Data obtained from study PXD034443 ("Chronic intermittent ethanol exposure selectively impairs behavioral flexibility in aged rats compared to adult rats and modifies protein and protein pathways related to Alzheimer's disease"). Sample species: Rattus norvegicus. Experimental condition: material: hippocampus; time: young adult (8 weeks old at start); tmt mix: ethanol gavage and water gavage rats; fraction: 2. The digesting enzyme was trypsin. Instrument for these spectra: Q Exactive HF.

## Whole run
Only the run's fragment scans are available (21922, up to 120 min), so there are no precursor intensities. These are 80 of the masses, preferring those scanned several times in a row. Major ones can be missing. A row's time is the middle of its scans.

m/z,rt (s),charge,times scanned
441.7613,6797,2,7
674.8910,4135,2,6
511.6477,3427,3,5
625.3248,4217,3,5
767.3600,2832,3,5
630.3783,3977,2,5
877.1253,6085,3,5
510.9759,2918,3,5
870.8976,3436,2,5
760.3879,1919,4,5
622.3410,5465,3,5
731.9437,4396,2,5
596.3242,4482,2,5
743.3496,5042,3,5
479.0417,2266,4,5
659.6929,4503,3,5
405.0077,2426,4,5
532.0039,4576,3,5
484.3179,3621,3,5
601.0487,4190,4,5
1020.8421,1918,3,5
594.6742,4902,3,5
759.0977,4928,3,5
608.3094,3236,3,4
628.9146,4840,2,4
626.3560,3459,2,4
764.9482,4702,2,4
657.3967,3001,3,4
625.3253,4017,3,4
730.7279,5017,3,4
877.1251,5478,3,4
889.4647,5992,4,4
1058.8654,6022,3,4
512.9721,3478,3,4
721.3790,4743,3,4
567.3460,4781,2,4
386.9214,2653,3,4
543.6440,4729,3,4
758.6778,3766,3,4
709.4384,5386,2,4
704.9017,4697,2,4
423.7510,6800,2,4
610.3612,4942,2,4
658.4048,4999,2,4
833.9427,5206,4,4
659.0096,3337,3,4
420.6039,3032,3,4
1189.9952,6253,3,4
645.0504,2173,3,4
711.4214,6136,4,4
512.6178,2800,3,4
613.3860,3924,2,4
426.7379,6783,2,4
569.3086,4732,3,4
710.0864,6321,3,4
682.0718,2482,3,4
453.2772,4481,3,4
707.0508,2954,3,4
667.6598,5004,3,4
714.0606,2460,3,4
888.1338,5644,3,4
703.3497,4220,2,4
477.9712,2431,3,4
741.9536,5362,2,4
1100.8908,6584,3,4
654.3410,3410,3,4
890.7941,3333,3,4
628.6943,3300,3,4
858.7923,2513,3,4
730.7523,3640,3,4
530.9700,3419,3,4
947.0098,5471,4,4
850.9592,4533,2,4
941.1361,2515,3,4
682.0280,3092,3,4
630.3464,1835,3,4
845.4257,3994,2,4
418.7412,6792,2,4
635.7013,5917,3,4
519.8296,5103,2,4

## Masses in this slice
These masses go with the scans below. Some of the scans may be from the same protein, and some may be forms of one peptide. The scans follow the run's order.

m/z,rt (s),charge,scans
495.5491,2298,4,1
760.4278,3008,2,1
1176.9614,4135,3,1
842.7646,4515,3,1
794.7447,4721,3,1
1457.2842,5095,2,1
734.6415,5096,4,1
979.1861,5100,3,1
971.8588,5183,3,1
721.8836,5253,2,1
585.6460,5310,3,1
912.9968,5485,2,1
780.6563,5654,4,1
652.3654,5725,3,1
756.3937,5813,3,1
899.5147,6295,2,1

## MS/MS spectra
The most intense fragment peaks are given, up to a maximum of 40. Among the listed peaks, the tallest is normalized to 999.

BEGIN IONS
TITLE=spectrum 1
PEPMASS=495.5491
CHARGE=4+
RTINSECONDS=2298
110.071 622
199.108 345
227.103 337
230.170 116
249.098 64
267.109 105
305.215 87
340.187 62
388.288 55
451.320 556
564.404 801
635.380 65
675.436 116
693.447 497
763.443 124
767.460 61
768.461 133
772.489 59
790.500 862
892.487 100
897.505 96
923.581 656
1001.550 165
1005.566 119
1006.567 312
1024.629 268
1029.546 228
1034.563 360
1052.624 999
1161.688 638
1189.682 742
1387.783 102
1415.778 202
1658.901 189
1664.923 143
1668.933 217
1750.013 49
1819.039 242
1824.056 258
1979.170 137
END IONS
Fragment ions:
- 451.320: y1
- 564.404: y2
- 693.447: y3
- 790.500: y4
- 923.581: b3
- 1052.624: b4
- 1189.682: b5
- 1415.778: b7
- 675.436: y3-18
- 772.489: y4-18
- 1024.629: a4
- 1161.688: a5
- 1387.783: a7
- 1979.170: precursor
- 199.108: internal PE-28
- 227.103: internal PE
- 249.098: internal EH-18
- 267.109: internal EH
- 340.187: internal PEL
- 110.071: immonium H
- 305.215: intact tag
Putative IDs:
  (tmtpro)-K(tmtpro)ADEHPELK(tmtpro) - secure
From: A-kinase anchor protein SPHKAP (Sphkap, P0C6C0)

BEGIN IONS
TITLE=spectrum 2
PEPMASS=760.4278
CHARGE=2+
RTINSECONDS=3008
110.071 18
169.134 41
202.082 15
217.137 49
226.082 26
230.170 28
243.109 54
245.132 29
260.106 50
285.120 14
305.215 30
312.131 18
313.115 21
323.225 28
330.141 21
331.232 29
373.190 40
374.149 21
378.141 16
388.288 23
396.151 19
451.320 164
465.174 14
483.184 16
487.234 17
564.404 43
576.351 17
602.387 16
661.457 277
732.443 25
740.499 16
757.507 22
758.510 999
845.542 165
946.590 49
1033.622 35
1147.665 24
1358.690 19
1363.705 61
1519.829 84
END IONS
Fragment ions:
- 451.320: y1
- 564.404: y2
- 661.457: y3
- 758.510: y4
- 845.542: y5
- 946.590: y6
- 1033.622: y7
- 1147.665: y8
- 245.132: b2
- 373.190: b3
- 487.234: b4
- 740.499: y4-18
- 217.137: a2
- 202.082: internal NS
- 243.109: internal QN
- 260.106: internal MQ
- 312.131: internal QNS-18
- 330.141: internal QNS
- 374.149: internal MQN
- 305.215: intact tag
Putative IDs:
  LMQNSTSPPLK(tmtpro) - secure
From: Phospholipid-transporting ATPase (Atp8a1, A6JDA0)

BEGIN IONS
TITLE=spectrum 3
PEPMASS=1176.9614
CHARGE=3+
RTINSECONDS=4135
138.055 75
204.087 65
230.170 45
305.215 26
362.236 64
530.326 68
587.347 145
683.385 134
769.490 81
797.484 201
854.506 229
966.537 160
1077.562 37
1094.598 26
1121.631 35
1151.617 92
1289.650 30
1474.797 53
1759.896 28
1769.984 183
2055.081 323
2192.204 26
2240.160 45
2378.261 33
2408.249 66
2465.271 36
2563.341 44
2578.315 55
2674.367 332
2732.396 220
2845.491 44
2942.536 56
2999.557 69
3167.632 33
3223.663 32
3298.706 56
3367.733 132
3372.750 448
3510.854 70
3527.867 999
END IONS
Fragment ions:
- 683.385: y7
- 966.537: y10
- 1094.598: y12
- 1151.617: y13
- 1769.984: y16
- 2055.081: y19
- 2240.160: y21
- 2408.249: y23
- 2465.271: y24
- 2578.315: y25
- 2732.396: y27
- 2845.491: y28
- 2942.536: y29
- 2999.557: y30
- 3167.632: y32
- 362.236: b1
- 530.326: b3
- 587.347: b4
- 797.484: b6
- 854.506: b7
- 1121.631: b10
- 1474.797: b14
- 1759.896: b17
- 2192.204: b18
- 2378.261: b20
- 2563.341: b23
- 1077.562: y12-17
- 769.490: a6
- 305.215: intact tag
Putative IDs:
  (tmtpro)-GPAGPIGPP(ox)GPAGQP(ox)GDK(tmtpro)GEGGAP(ox)GLP(ox)GIAGPR - favoured
From: Collagen alpha-1(III) chain (Col3a1, P13941), if the peptide is right

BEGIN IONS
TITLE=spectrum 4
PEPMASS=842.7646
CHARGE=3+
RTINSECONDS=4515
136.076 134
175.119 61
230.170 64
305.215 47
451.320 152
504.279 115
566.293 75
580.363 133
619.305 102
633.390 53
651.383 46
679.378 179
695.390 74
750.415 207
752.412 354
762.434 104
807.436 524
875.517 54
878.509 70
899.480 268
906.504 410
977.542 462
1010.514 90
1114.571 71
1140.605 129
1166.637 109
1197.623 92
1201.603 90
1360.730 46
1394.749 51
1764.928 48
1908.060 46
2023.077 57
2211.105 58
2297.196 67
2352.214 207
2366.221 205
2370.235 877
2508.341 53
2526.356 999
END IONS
Fragment ions:
- 451.320: y1
- 580.363: y2
- 695.390: y3
- 752.412: y4
- 899.480: y5
- 1114.571: y7
- 1201.603: y8
- 566.293: b2
- 679.378: b3
- 750.415: b4
- 807.436: b5
- 906.504: b6
- 977.542: b7
- 1140.605: b8
- 1197.623: b9
- 1010.514: y6-17
- 651.383: a3
- 878.509: a6
- 136.076: immonium Y
- 305.215: intact tag
Putative IDs:
  (tmtpro)-C(cam)TIAGVAYGQSSQFGDEK(tmtpro) - secure
From: Phospholipid-transporting ATPase (Atp8a1, A6JDA0)
Apparently also in the isolation window: (tmtpro)-SIQEIQELDK(tmtpro)DDESLR (3+), giving y1 175.119, y4 504.279, y5 619.305, b3 633.390, b4 762.434, b5 875.517, y7 1166.637, b9 1360.730, y9 1394.749, y12 1764.928, b11 1908.060, b12 2023.077

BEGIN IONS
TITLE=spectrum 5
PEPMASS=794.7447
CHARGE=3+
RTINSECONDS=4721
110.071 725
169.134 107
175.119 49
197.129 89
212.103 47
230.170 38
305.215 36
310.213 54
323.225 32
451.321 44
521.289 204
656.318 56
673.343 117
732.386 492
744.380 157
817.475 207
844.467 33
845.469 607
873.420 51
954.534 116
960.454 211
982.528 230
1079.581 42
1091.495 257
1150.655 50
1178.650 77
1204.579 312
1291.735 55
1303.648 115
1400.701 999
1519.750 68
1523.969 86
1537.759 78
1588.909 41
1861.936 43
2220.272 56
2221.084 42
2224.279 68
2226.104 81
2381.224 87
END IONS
Fragment ions:
- 175.119: y1
- 673.343: y5
- 744.380: y6
- 873.420: y7
- 960.454: y8
- 1091.495: y9
- 1204.579: y10
- 1303.648: y11
- 1400.701: y12
- 1537.759: y13
- 1861.936: y16
- 521.289: b2
- 732.386: b4
- 845.469: b5
- 982.528: b6
- 1079.581: b7
- 1178.650: b8
- 1291.735: b9
- 656.318: y5-17
- 1519.750: y13-18
- 817.475: a5
- 954.534: a6
- 1150.655: a8
- 169.134: internal PV-28
- 197.129: internal PV
- 212.103: internal PN
- 310.213: internal PVL
- 110.071: immonium H
- 305.215: intact tag
Putative IDs:
  (tmtpro)-SEPNLHPVLMSEAPWNTR - secure
From: Actin-like protein 6B (Actl6b, P86173)

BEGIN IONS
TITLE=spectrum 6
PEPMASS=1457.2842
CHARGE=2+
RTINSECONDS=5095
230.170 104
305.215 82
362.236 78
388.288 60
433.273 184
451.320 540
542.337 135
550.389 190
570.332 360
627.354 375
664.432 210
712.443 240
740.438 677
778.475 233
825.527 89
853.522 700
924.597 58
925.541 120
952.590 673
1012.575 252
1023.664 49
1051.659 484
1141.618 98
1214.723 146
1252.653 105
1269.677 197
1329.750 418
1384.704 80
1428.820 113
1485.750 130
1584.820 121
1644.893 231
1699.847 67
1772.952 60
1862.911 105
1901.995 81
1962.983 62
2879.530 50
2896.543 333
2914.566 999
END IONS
Fragment ions:
- 451.320: y1
- 550.389: y2
- 664.432: y3
- 778.475: y4
- 925.541: y5
- 1012.575: y6
- 1141.618: y7
- 1269.677: y8
- 1384.704: y9
- 1485.750: y10
- 1584.820: y11
- 1699.847: y12
- 1862.911: y13
- 362.236: b1
- 433.273: b2
- 570.332: b3
- 627.354: b4
- 740.438: b5
- 853.522: b6
- 952.590: b7
- 1051.659: b8
- 1214.723: b9
- 1329.750: b10
- 1428.820: b11
- 1644.893: b13
- 1772.952: b14
- 1901.995: b15
- 1252.653: y8-17
- 542.337: a3
- 712.443: a5
- 825.527: a6
- 924.597: a7
- 1023.664: a8
- 305.215: intact tag
Putative IDs:
  (tmtpro)-GAHGIIVVYDVTDQESFNNVK(tmtpro) - secure
From: Ras-related protein Rab-1A (Rab1A, Q6NYB7)

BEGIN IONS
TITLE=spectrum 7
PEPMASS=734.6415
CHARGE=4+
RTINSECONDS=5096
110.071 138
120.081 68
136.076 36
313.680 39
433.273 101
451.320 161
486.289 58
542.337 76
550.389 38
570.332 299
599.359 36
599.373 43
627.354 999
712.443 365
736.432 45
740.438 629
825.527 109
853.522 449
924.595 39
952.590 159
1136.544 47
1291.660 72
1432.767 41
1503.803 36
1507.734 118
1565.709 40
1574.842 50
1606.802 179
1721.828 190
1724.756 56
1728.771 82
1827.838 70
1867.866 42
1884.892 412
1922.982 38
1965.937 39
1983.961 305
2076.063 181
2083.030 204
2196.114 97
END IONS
Against scan 6, the neutral mass is about 21.98 Da heavier. The peaks in common include scan 6's b2, b3, b4, b5, b6, b7, y1 and y2. Moved by the same mass: scan 6's y10 to 1507.734, y11 to 1606.802, y12 to 1721.828, y13 to 1884.892.
Fragment ions:
- 451.320: y1
- 550.389: y2
- 1507.734: y10
- 1606.802: y11
- 1721.828: y12
- 1884.892: y13
- 1983.961: y14
- 2083.030: y15
- 2196.114: y16
- 433.273: b2
- 570.332: b3
- 627.354: b4
- 740.438: b5
- 853.522: b6
- 952.590: b7
- 1867.866: y13-17
- 1965.937: y14-18
- 542.337: a3
- 599.359: a4
- 712.443: a5
- 825.527: a6
- 924.595: a7
- 110.071: immonium H
- 120.081: immonium F
- 136.076: immonium Y
Putative IDs:
  (tmtpro)-GAHGIIVVYDVTDQESFNNVK(tmtpro) with a sodium ion in place of a proton (+21.982 Da); the site is not settled - probable
From: Ras-related protein Rab-1A (Rab1A, Q6NYB7)

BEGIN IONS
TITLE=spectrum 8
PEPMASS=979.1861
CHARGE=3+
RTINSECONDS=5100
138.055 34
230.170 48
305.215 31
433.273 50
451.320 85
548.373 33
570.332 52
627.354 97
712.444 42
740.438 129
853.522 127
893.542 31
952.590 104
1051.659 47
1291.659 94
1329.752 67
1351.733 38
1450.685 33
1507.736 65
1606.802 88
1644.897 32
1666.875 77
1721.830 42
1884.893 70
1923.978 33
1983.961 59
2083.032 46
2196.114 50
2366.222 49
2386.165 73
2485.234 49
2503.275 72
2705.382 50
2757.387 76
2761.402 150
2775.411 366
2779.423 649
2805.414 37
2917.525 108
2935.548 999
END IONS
Same neutral mass as scan 7, at another charge and at about the same time. A modification may sit on another residue here, which would move the fragments between the two sites. Recurring here: that scan's y1, y10, y11, y12, y13, y14, y15 and y16.
Fragment ions:
- 451.320: y1
- 1291.659: y8
- 1507.736: y10
- 1606.802: y11
- 1721.830: y12
- 1884.893: y13
- 1983.961: y14
- 2083.032: y15
- 2196.114: y16
- 2366.222: y18
- 2503.275: y19
- 433.273: b2
- 570.332: b3
- 627.354: b4
- 740.438: b5
- 853.522: b6
- 952.590: b7
- 1051.659: b8
- 1329.752: b10
- 1644.897: b13
- 1923.978: b15
- 2386.165: b19
- 2485.234: b20
- 712.444: a5
- 2935.548: precursor
- 305.215: intact tag
Putative IDs:
  (tmtpro)-GAHGIIVVYDVTDQESFNNVK(tmtpro) plus a sodium ion in place of a proton (+21.982 Da), site not determined - probable
From: Ras-related protein Rab-1A (Rab1A, Q6NYB7)

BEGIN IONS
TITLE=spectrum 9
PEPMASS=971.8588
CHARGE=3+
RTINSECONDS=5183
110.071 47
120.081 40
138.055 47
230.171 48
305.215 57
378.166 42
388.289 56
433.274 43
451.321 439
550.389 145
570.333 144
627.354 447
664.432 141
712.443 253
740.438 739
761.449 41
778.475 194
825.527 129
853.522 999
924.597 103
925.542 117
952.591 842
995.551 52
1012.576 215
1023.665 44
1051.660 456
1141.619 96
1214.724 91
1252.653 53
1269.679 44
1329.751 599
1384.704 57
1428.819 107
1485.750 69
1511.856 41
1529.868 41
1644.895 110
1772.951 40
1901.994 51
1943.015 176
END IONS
The same neutral mass as scan 6, at another charge. Recurring here: scan 6's y3, y4, y5, y6, y7, y8, y9 and y10.
Fragment ions:
- 451.321: y1
- 550.389: y2
- 664.432: y3
- 778.475: y4
- 925.542: y5
- 1012.576: y6
- 1141.619: y7
- 1269.679: y8
- 1384.704: y9
- 1485.750: y10
- 433.274: b2
- 570.333: b3
- 627.354: b4
- 740.438: b5
- 853.522: b6
- 952.591: b7
- 1051.660: b8
- 1214.724: b9
- 1329.751: b10
- 1428.819: b11
- 1529.868: b12
- 1644.895: b13
- 1772.951: b14
- 1901.994: b15
- 761.449: y4-17
- 995.551: y6-17
- 1252.653: y8-17
- 1511.856: b12-18
- 712.443: a5
- 825.527: a6
- 924.597: a7
- 1023.665: a8
- 378.166: internal VYD
- 110.071: immonium H
- 120.081: immonium F
- 305.215: intact tag
Putative IDs:
  (tmtpro)-GAHGIIVVYDVTDQESFNNVK(tmtpro) - secure
From: Ras-related protein Rab-1A (Rab1A, Q6NYB7)

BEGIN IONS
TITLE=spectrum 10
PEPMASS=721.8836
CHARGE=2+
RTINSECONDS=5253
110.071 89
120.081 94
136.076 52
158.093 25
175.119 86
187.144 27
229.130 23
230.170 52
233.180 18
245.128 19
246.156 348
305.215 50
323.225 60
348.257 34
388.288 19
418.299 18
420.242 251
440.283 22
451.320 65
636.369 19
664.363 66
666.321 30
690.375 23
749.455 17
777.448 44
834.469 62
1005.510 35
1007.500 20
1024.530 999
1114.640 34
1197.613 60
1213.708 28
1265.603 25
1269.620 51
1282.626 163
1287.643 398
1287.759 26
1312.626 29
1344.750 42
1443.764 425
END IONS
Fragment ions:
- 175.119: y1
- 246.156: y2
- 666.321: y6
- 420.242: b1
- 664.363: b3
- 777.448: b4
- 834.469: b5
- 1197.613: b8
- 158.093: y1-17
- 229.130: y2-17
- 1005.510: y9-18
- 636.369: a3
- 749.455: a4
- 120.081: immonium F
- 305.215: intact tag
Putative IDs:
  (tmtpro)-DPFLGFTDAR - secure
From: BCL11 transcription factor B (Bcl11b, A0A0G2JTB3)

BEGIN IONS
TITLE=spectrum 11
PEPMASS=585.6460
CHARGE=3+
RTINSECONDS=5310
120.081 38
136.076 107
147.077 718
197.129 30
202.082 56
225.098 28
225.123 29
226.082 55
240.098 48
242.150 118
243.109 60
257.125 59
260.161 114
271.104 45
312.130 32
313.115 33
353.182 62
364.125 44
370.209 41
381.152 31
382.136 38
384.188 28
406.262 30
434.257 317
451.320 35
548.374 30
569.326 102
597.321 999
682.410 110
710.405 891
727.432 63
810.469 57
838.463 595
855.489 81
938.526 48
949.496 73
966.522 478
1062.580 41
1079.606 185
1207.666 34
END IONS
Fragment ions:
- 147.077: y1
- 260.161: y2
- 434.257: b1
- 597.321: b2
- 710.405: b3
- 838.463: b4
- 966.522: b5
- 1079.606: b6
- 1207.666: b7
- 242.150: y2-18
- 949.496: b5-17
- 1062.580: b6-17
- 406.262: a1
- 569.326: a2
- 682.410: a3
- 810.469: a4
- 938.526: a5
- 202.082: internal NS
- 243.109: internal QN
- 257.125: internal QQ
- 370.209: internal LQQ
- 136.076: immonium Y
Putative IDs:
  (tmtpro)-EYLQQLQNSSLQ - secure
From: Cysteine--tRNA ligase, cytoplasmic (Cars1, A6HYC6)

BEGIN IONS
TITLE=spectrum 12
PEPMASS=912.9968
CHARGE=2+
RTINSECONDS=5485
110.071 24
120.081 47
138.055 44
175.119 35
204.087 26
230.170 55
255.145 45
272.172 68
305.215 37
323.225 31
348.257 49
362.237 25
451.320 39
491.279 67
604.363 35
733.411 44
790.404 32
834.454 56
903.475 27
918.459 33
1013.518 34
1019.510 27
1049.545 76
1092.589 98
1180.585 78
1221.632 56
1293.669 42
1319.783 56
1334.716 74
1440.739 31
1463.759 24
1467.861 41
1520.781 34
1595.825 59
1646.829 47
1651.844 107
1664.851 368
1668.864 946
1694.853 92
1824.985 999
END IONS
Fragment ions:
- 175.119: y1
- 272.172: y2
- 1092.589: y9
- 1221.632: y10
- 1334.716: y11
- 1463.759: y12
- 362.237: b1
- 491.279: b2
- 604.363: b3
- 733.411: b4
- 834.454: b5
- 1049.545: b7
- 1180.585: b8
- 1293.669: b9
- 1440.739: b10
- 255.145: y2-17
- 903.475: b6-18
- 1824.985: precursor
- 120.081: immonium F
- 305.215: intact tag
Putative IDs:
  (tmtpro)-GEIETSQMLFIPR - secure
From: A-kinase anchor protein SPHKAP (Sphkap, P0C6C0)

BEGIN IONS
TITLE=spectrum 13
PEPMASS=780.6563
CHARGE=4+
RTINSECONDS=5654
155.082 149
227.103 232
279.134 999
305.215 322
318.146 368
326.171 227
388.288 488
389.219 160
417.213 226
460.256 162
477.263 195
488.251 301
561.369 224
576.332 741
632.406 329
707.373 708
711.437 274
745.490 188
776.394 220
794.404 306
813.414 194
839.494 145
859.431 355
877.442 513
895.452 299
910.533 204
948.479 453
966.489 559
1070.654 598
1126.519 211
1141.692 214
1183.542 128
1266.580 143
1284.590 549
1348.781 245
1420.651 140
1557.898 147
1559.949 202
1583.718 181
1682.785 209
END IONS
Fragment ions:
- 279.134: y2
- 711.437: y3
- 839.494: y4
- 910.533: y5
- 1348.781: y9
- 477.263: b2
- 576.332: b3
- 707.373: b4
- 794.404: b5
- 895.452: b6
- 966.489: b7
- 1126.519: b8
- 1183.542: b9
- 1284.590: b10
- 877.442: b6-18
- 948.479: b7-18
- 1266.580: b10-18
- 1420.651: b12-18
- 1583.718: b13-18
- 1682.785: b14-18
- 776.394: precursor-17(4+)
- 155.082: internal PG
- 227.103: internal PE
- 318.146: internal VMS
- 326.171: internal PEV
- 417.213: internal PGYV
- 488.251: internal PGYVA
- 561.369: internal QK(tmtpro)
- 632.406: internal AQK(tmtpro)
- 745.490: internal LAQK(tmtpro)
- 305.215: intact tag
Putative IDs:
  (tmtpro)-GDVMSTAC(cam)GTPGYVAPEVLAQK(tmtpro)PY - secure
From: calcium/calmodulin-dependent protein kinase (Camk1d, A6JLY7)

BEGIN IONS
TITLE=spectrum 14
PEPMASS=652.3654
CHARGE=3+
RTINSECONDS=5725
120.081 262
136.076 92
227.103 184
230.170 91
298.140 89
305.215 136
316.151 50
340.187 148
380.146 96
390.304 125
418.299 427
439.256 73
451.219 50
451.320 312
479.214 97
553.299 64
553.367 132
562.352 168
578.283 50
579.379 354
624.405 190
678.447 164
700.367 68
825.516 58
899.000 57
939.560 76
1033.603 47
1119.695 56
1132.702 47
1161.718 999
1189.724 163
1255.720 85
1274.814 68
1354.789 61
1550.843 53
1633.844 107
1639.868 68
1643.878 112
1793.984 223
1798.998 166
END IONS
Fragment ions:
- 451.320: y1
- 579.379: y2
- 678.447: y3
- 825.516: y4
- 939.560: y5
- 316.151: b3
- 479.214: b4
- 578.283: b5
- 562.352: y2-17
- 298.140: b3-18
- 451.219: a4
- 340.187: internal PEI
- 380.146: internal SEY
- 439.256: internal VPEI
- 553.299: internal PEIVN
- 700.367: internal PEIVNF
- 120.081: immonium F
- 136.076: immonium Y
- 305.215: intact tag
Putative IDs:
  VSEYVPEIVNFVQK(tmtpro) - secure
From: Cysteine--tRNA ligase, cytoplasmic (Cars1, A6HYC6)

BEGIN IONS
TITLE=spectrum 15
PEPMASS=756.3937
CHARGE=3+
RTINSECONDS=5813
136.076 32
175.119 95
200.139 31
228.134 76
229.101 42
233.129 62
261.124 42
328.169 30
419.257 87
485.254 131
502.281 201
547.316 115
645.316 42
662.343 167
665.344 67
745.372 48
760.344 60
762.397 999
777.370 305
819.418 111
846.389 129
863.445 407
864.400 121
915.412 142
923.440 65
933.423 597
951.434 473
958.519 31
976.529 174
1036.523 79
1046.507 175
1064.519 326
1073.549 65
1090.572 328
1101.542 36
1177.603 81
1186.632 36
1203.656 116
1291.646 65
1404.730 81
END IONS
Fragment ions:
- 175.119: y1
- 502.281: y4
- 665.344: y5
- 762.397: y6
- 863.445: y7
- 976.529: y8
- 1090.572: y9
- 1203.656: y10
- 419.257: b1
- 547.316: b2
- 662.343: b3
- 777.370: b4
- 864.400: b5
- 951.434: b6
- 1064.519: b7
- 1177.603: b8
- 1291.646: b9
- 1404.730: b10
- 485.254: y4-17
- 745.372: y6-17
- 958.519: y8-18
- 1073.549: y9-17
- 1186.632: y10-17
- 645.316: b3-17
- 760.344: b4-17
- 846.389: b5-18
- 933.423: b6-18
- 1046.507: b7-18
- 923.440: a6
- 1036.523: a7
- 200.139: internal LN-28
- 228.134: internal LN
- 229.101: internal PM
- 233.129: internal PY-28
- 261.124: internal PY
- 328.169: internal PMV
- 136.076: immonium Y
Putative IDs:
  (tmtpro)-NQDDSSLLNLTPYPMVR - secure
From: Regulator of G-protein signaling 7-binding protein (Rgs7bp, Q5FVH8)

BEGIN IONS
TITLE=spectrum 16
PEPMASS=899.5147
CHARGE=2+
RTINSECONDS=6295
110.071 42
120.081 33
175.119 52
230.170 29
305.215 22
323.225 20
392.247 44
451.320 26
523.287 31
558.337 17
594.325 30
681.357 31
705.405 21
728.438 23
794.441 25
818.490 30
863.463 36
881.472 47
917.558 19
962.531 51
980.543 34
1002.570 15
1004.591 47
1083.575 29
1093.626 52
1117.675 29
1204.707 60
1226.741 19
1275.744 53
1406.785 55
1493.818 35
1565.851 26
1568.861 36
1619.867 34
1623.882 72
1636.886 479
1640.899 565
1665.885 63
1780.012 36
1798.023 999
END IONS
Fragment ions:
- 175.119: y1
- 558.337: y5
- 705.405: y6
- 818.490: y7
- 917.558: y8
- 1004.591: y9
- 1117.675: y10
- 1204.707: y11
- 1275.744: y12
- 1406.785: y13
- 392.247: b1
- 523.287: b2
- 594.325: b3
- 681.357: b4
- 794.441: b5
- 881.472: b6
- 980.543: b7
- 1093.626: b8
- 863.463: b6-18
- 962.531: b7-18
- 1798.023: precursor
- 120.081: immonium F
- 305.215: intact tag
Putative IDs:
  (tmtpro)-SMASLSVLFGQVVR - secure
From: Mitochondrial potassium channel ATP-binding subunit (Abcb8, Q5RKI8)

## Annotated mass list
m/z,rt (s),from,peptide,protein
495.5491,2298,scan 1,(tmtpro)-K(tmtpro)ADEHPELK(tmtpro),Sphkap
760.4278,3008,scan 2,LMQNSTSPPLK(tmtpro),Atp8a1
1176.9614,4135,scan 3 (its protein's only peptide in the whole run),(tmtpro)-GPAGPIGPP(ox)GPAGQP(ox)GDK(tmtpro)GEGGAP(ox)GLP(ox)GIAGPR (uncertain),"Col3a1, if the peptide is right (rests on one peptide)"
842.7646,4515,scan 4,(tmtpro)-C(cam)TIAGVAYGQSSQFGDEK(tmtpro),Atp8a1
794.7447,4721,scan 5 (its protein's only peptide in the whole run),(tmtpro)-SEPNLHPVLMSEAPWNTR,Actl6b (rests on one peptide)
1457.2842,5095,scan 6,(tmtpro)-GAHGIIVVYDVTDQESFNNVK(tmtpro),Rab1A
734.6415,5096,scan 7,"(tmtpro)-GAHGIIVVYDVTDQESFNNVK(tmtpro), carrying a sodium ion in place of a proton (+21.982 Da) at an undetermined site",Rab1A
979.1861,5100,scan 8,"(tmtpro)-GAHGIIVVYDVTDQESFNNVK(tmtpro) and a sodium ion in place of a proton (+21.982 Da), position not fixed by the fragments",Rab1A
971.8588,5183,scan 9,(tmtpro)-GAHGIIVVYDVTDQESFNNVK(tmtpro),Rab1A
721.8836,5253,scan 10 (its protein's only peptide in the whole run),(tmtpro)-DPFLGFTDAR,Bcl11b (rests on one peptide)
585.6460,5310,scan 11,(tmtpro)-EYLQQLQNSSLQ,Cars1
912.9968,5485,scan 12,(tmtpro)-GEIETSQMLFIPR,Sphkap
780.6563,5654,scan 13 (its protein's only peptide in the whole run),(tmtpro)-GDVMSTAC(cam)GTPGYVAPEVLAQK(tmtpro)PY,Camk1d (rests on one peptide)
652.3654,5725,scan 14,VSEYVPEIVNFVQK(tmtpro),Cars1
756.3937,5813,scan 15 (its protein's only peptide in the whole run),(tmtpro)-NQDDSSLLNLTPYPMVR,Rgs7bp (rests on one peptide)
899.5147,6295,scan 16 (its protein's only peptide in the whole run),(tmtpro)-SMASLSVLFGQVVR,Abcb8 (rests on one peptide)

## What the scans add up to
- Scans 1 and 12: 2 peptides of A-kinase anchor protein SPHKAP (Sphkap, P0C6C0). These scans cover residues 328-340 and 987-995 of its 1683 residues.
- Scans 2 and 4: 2 peptides of Phospholipid-transporting ATPase (Atp8a1, A6JDA0). These scans cover residues 276-286 and 424-441 of its 1088 residues.
- Scans 11 and 14: 2 peptides of Cysteine--tRNA ligase, cytoplasmic (Cars1, A6HYC6). These scans cover residues 324-337 and 820-831 of its 831 residues.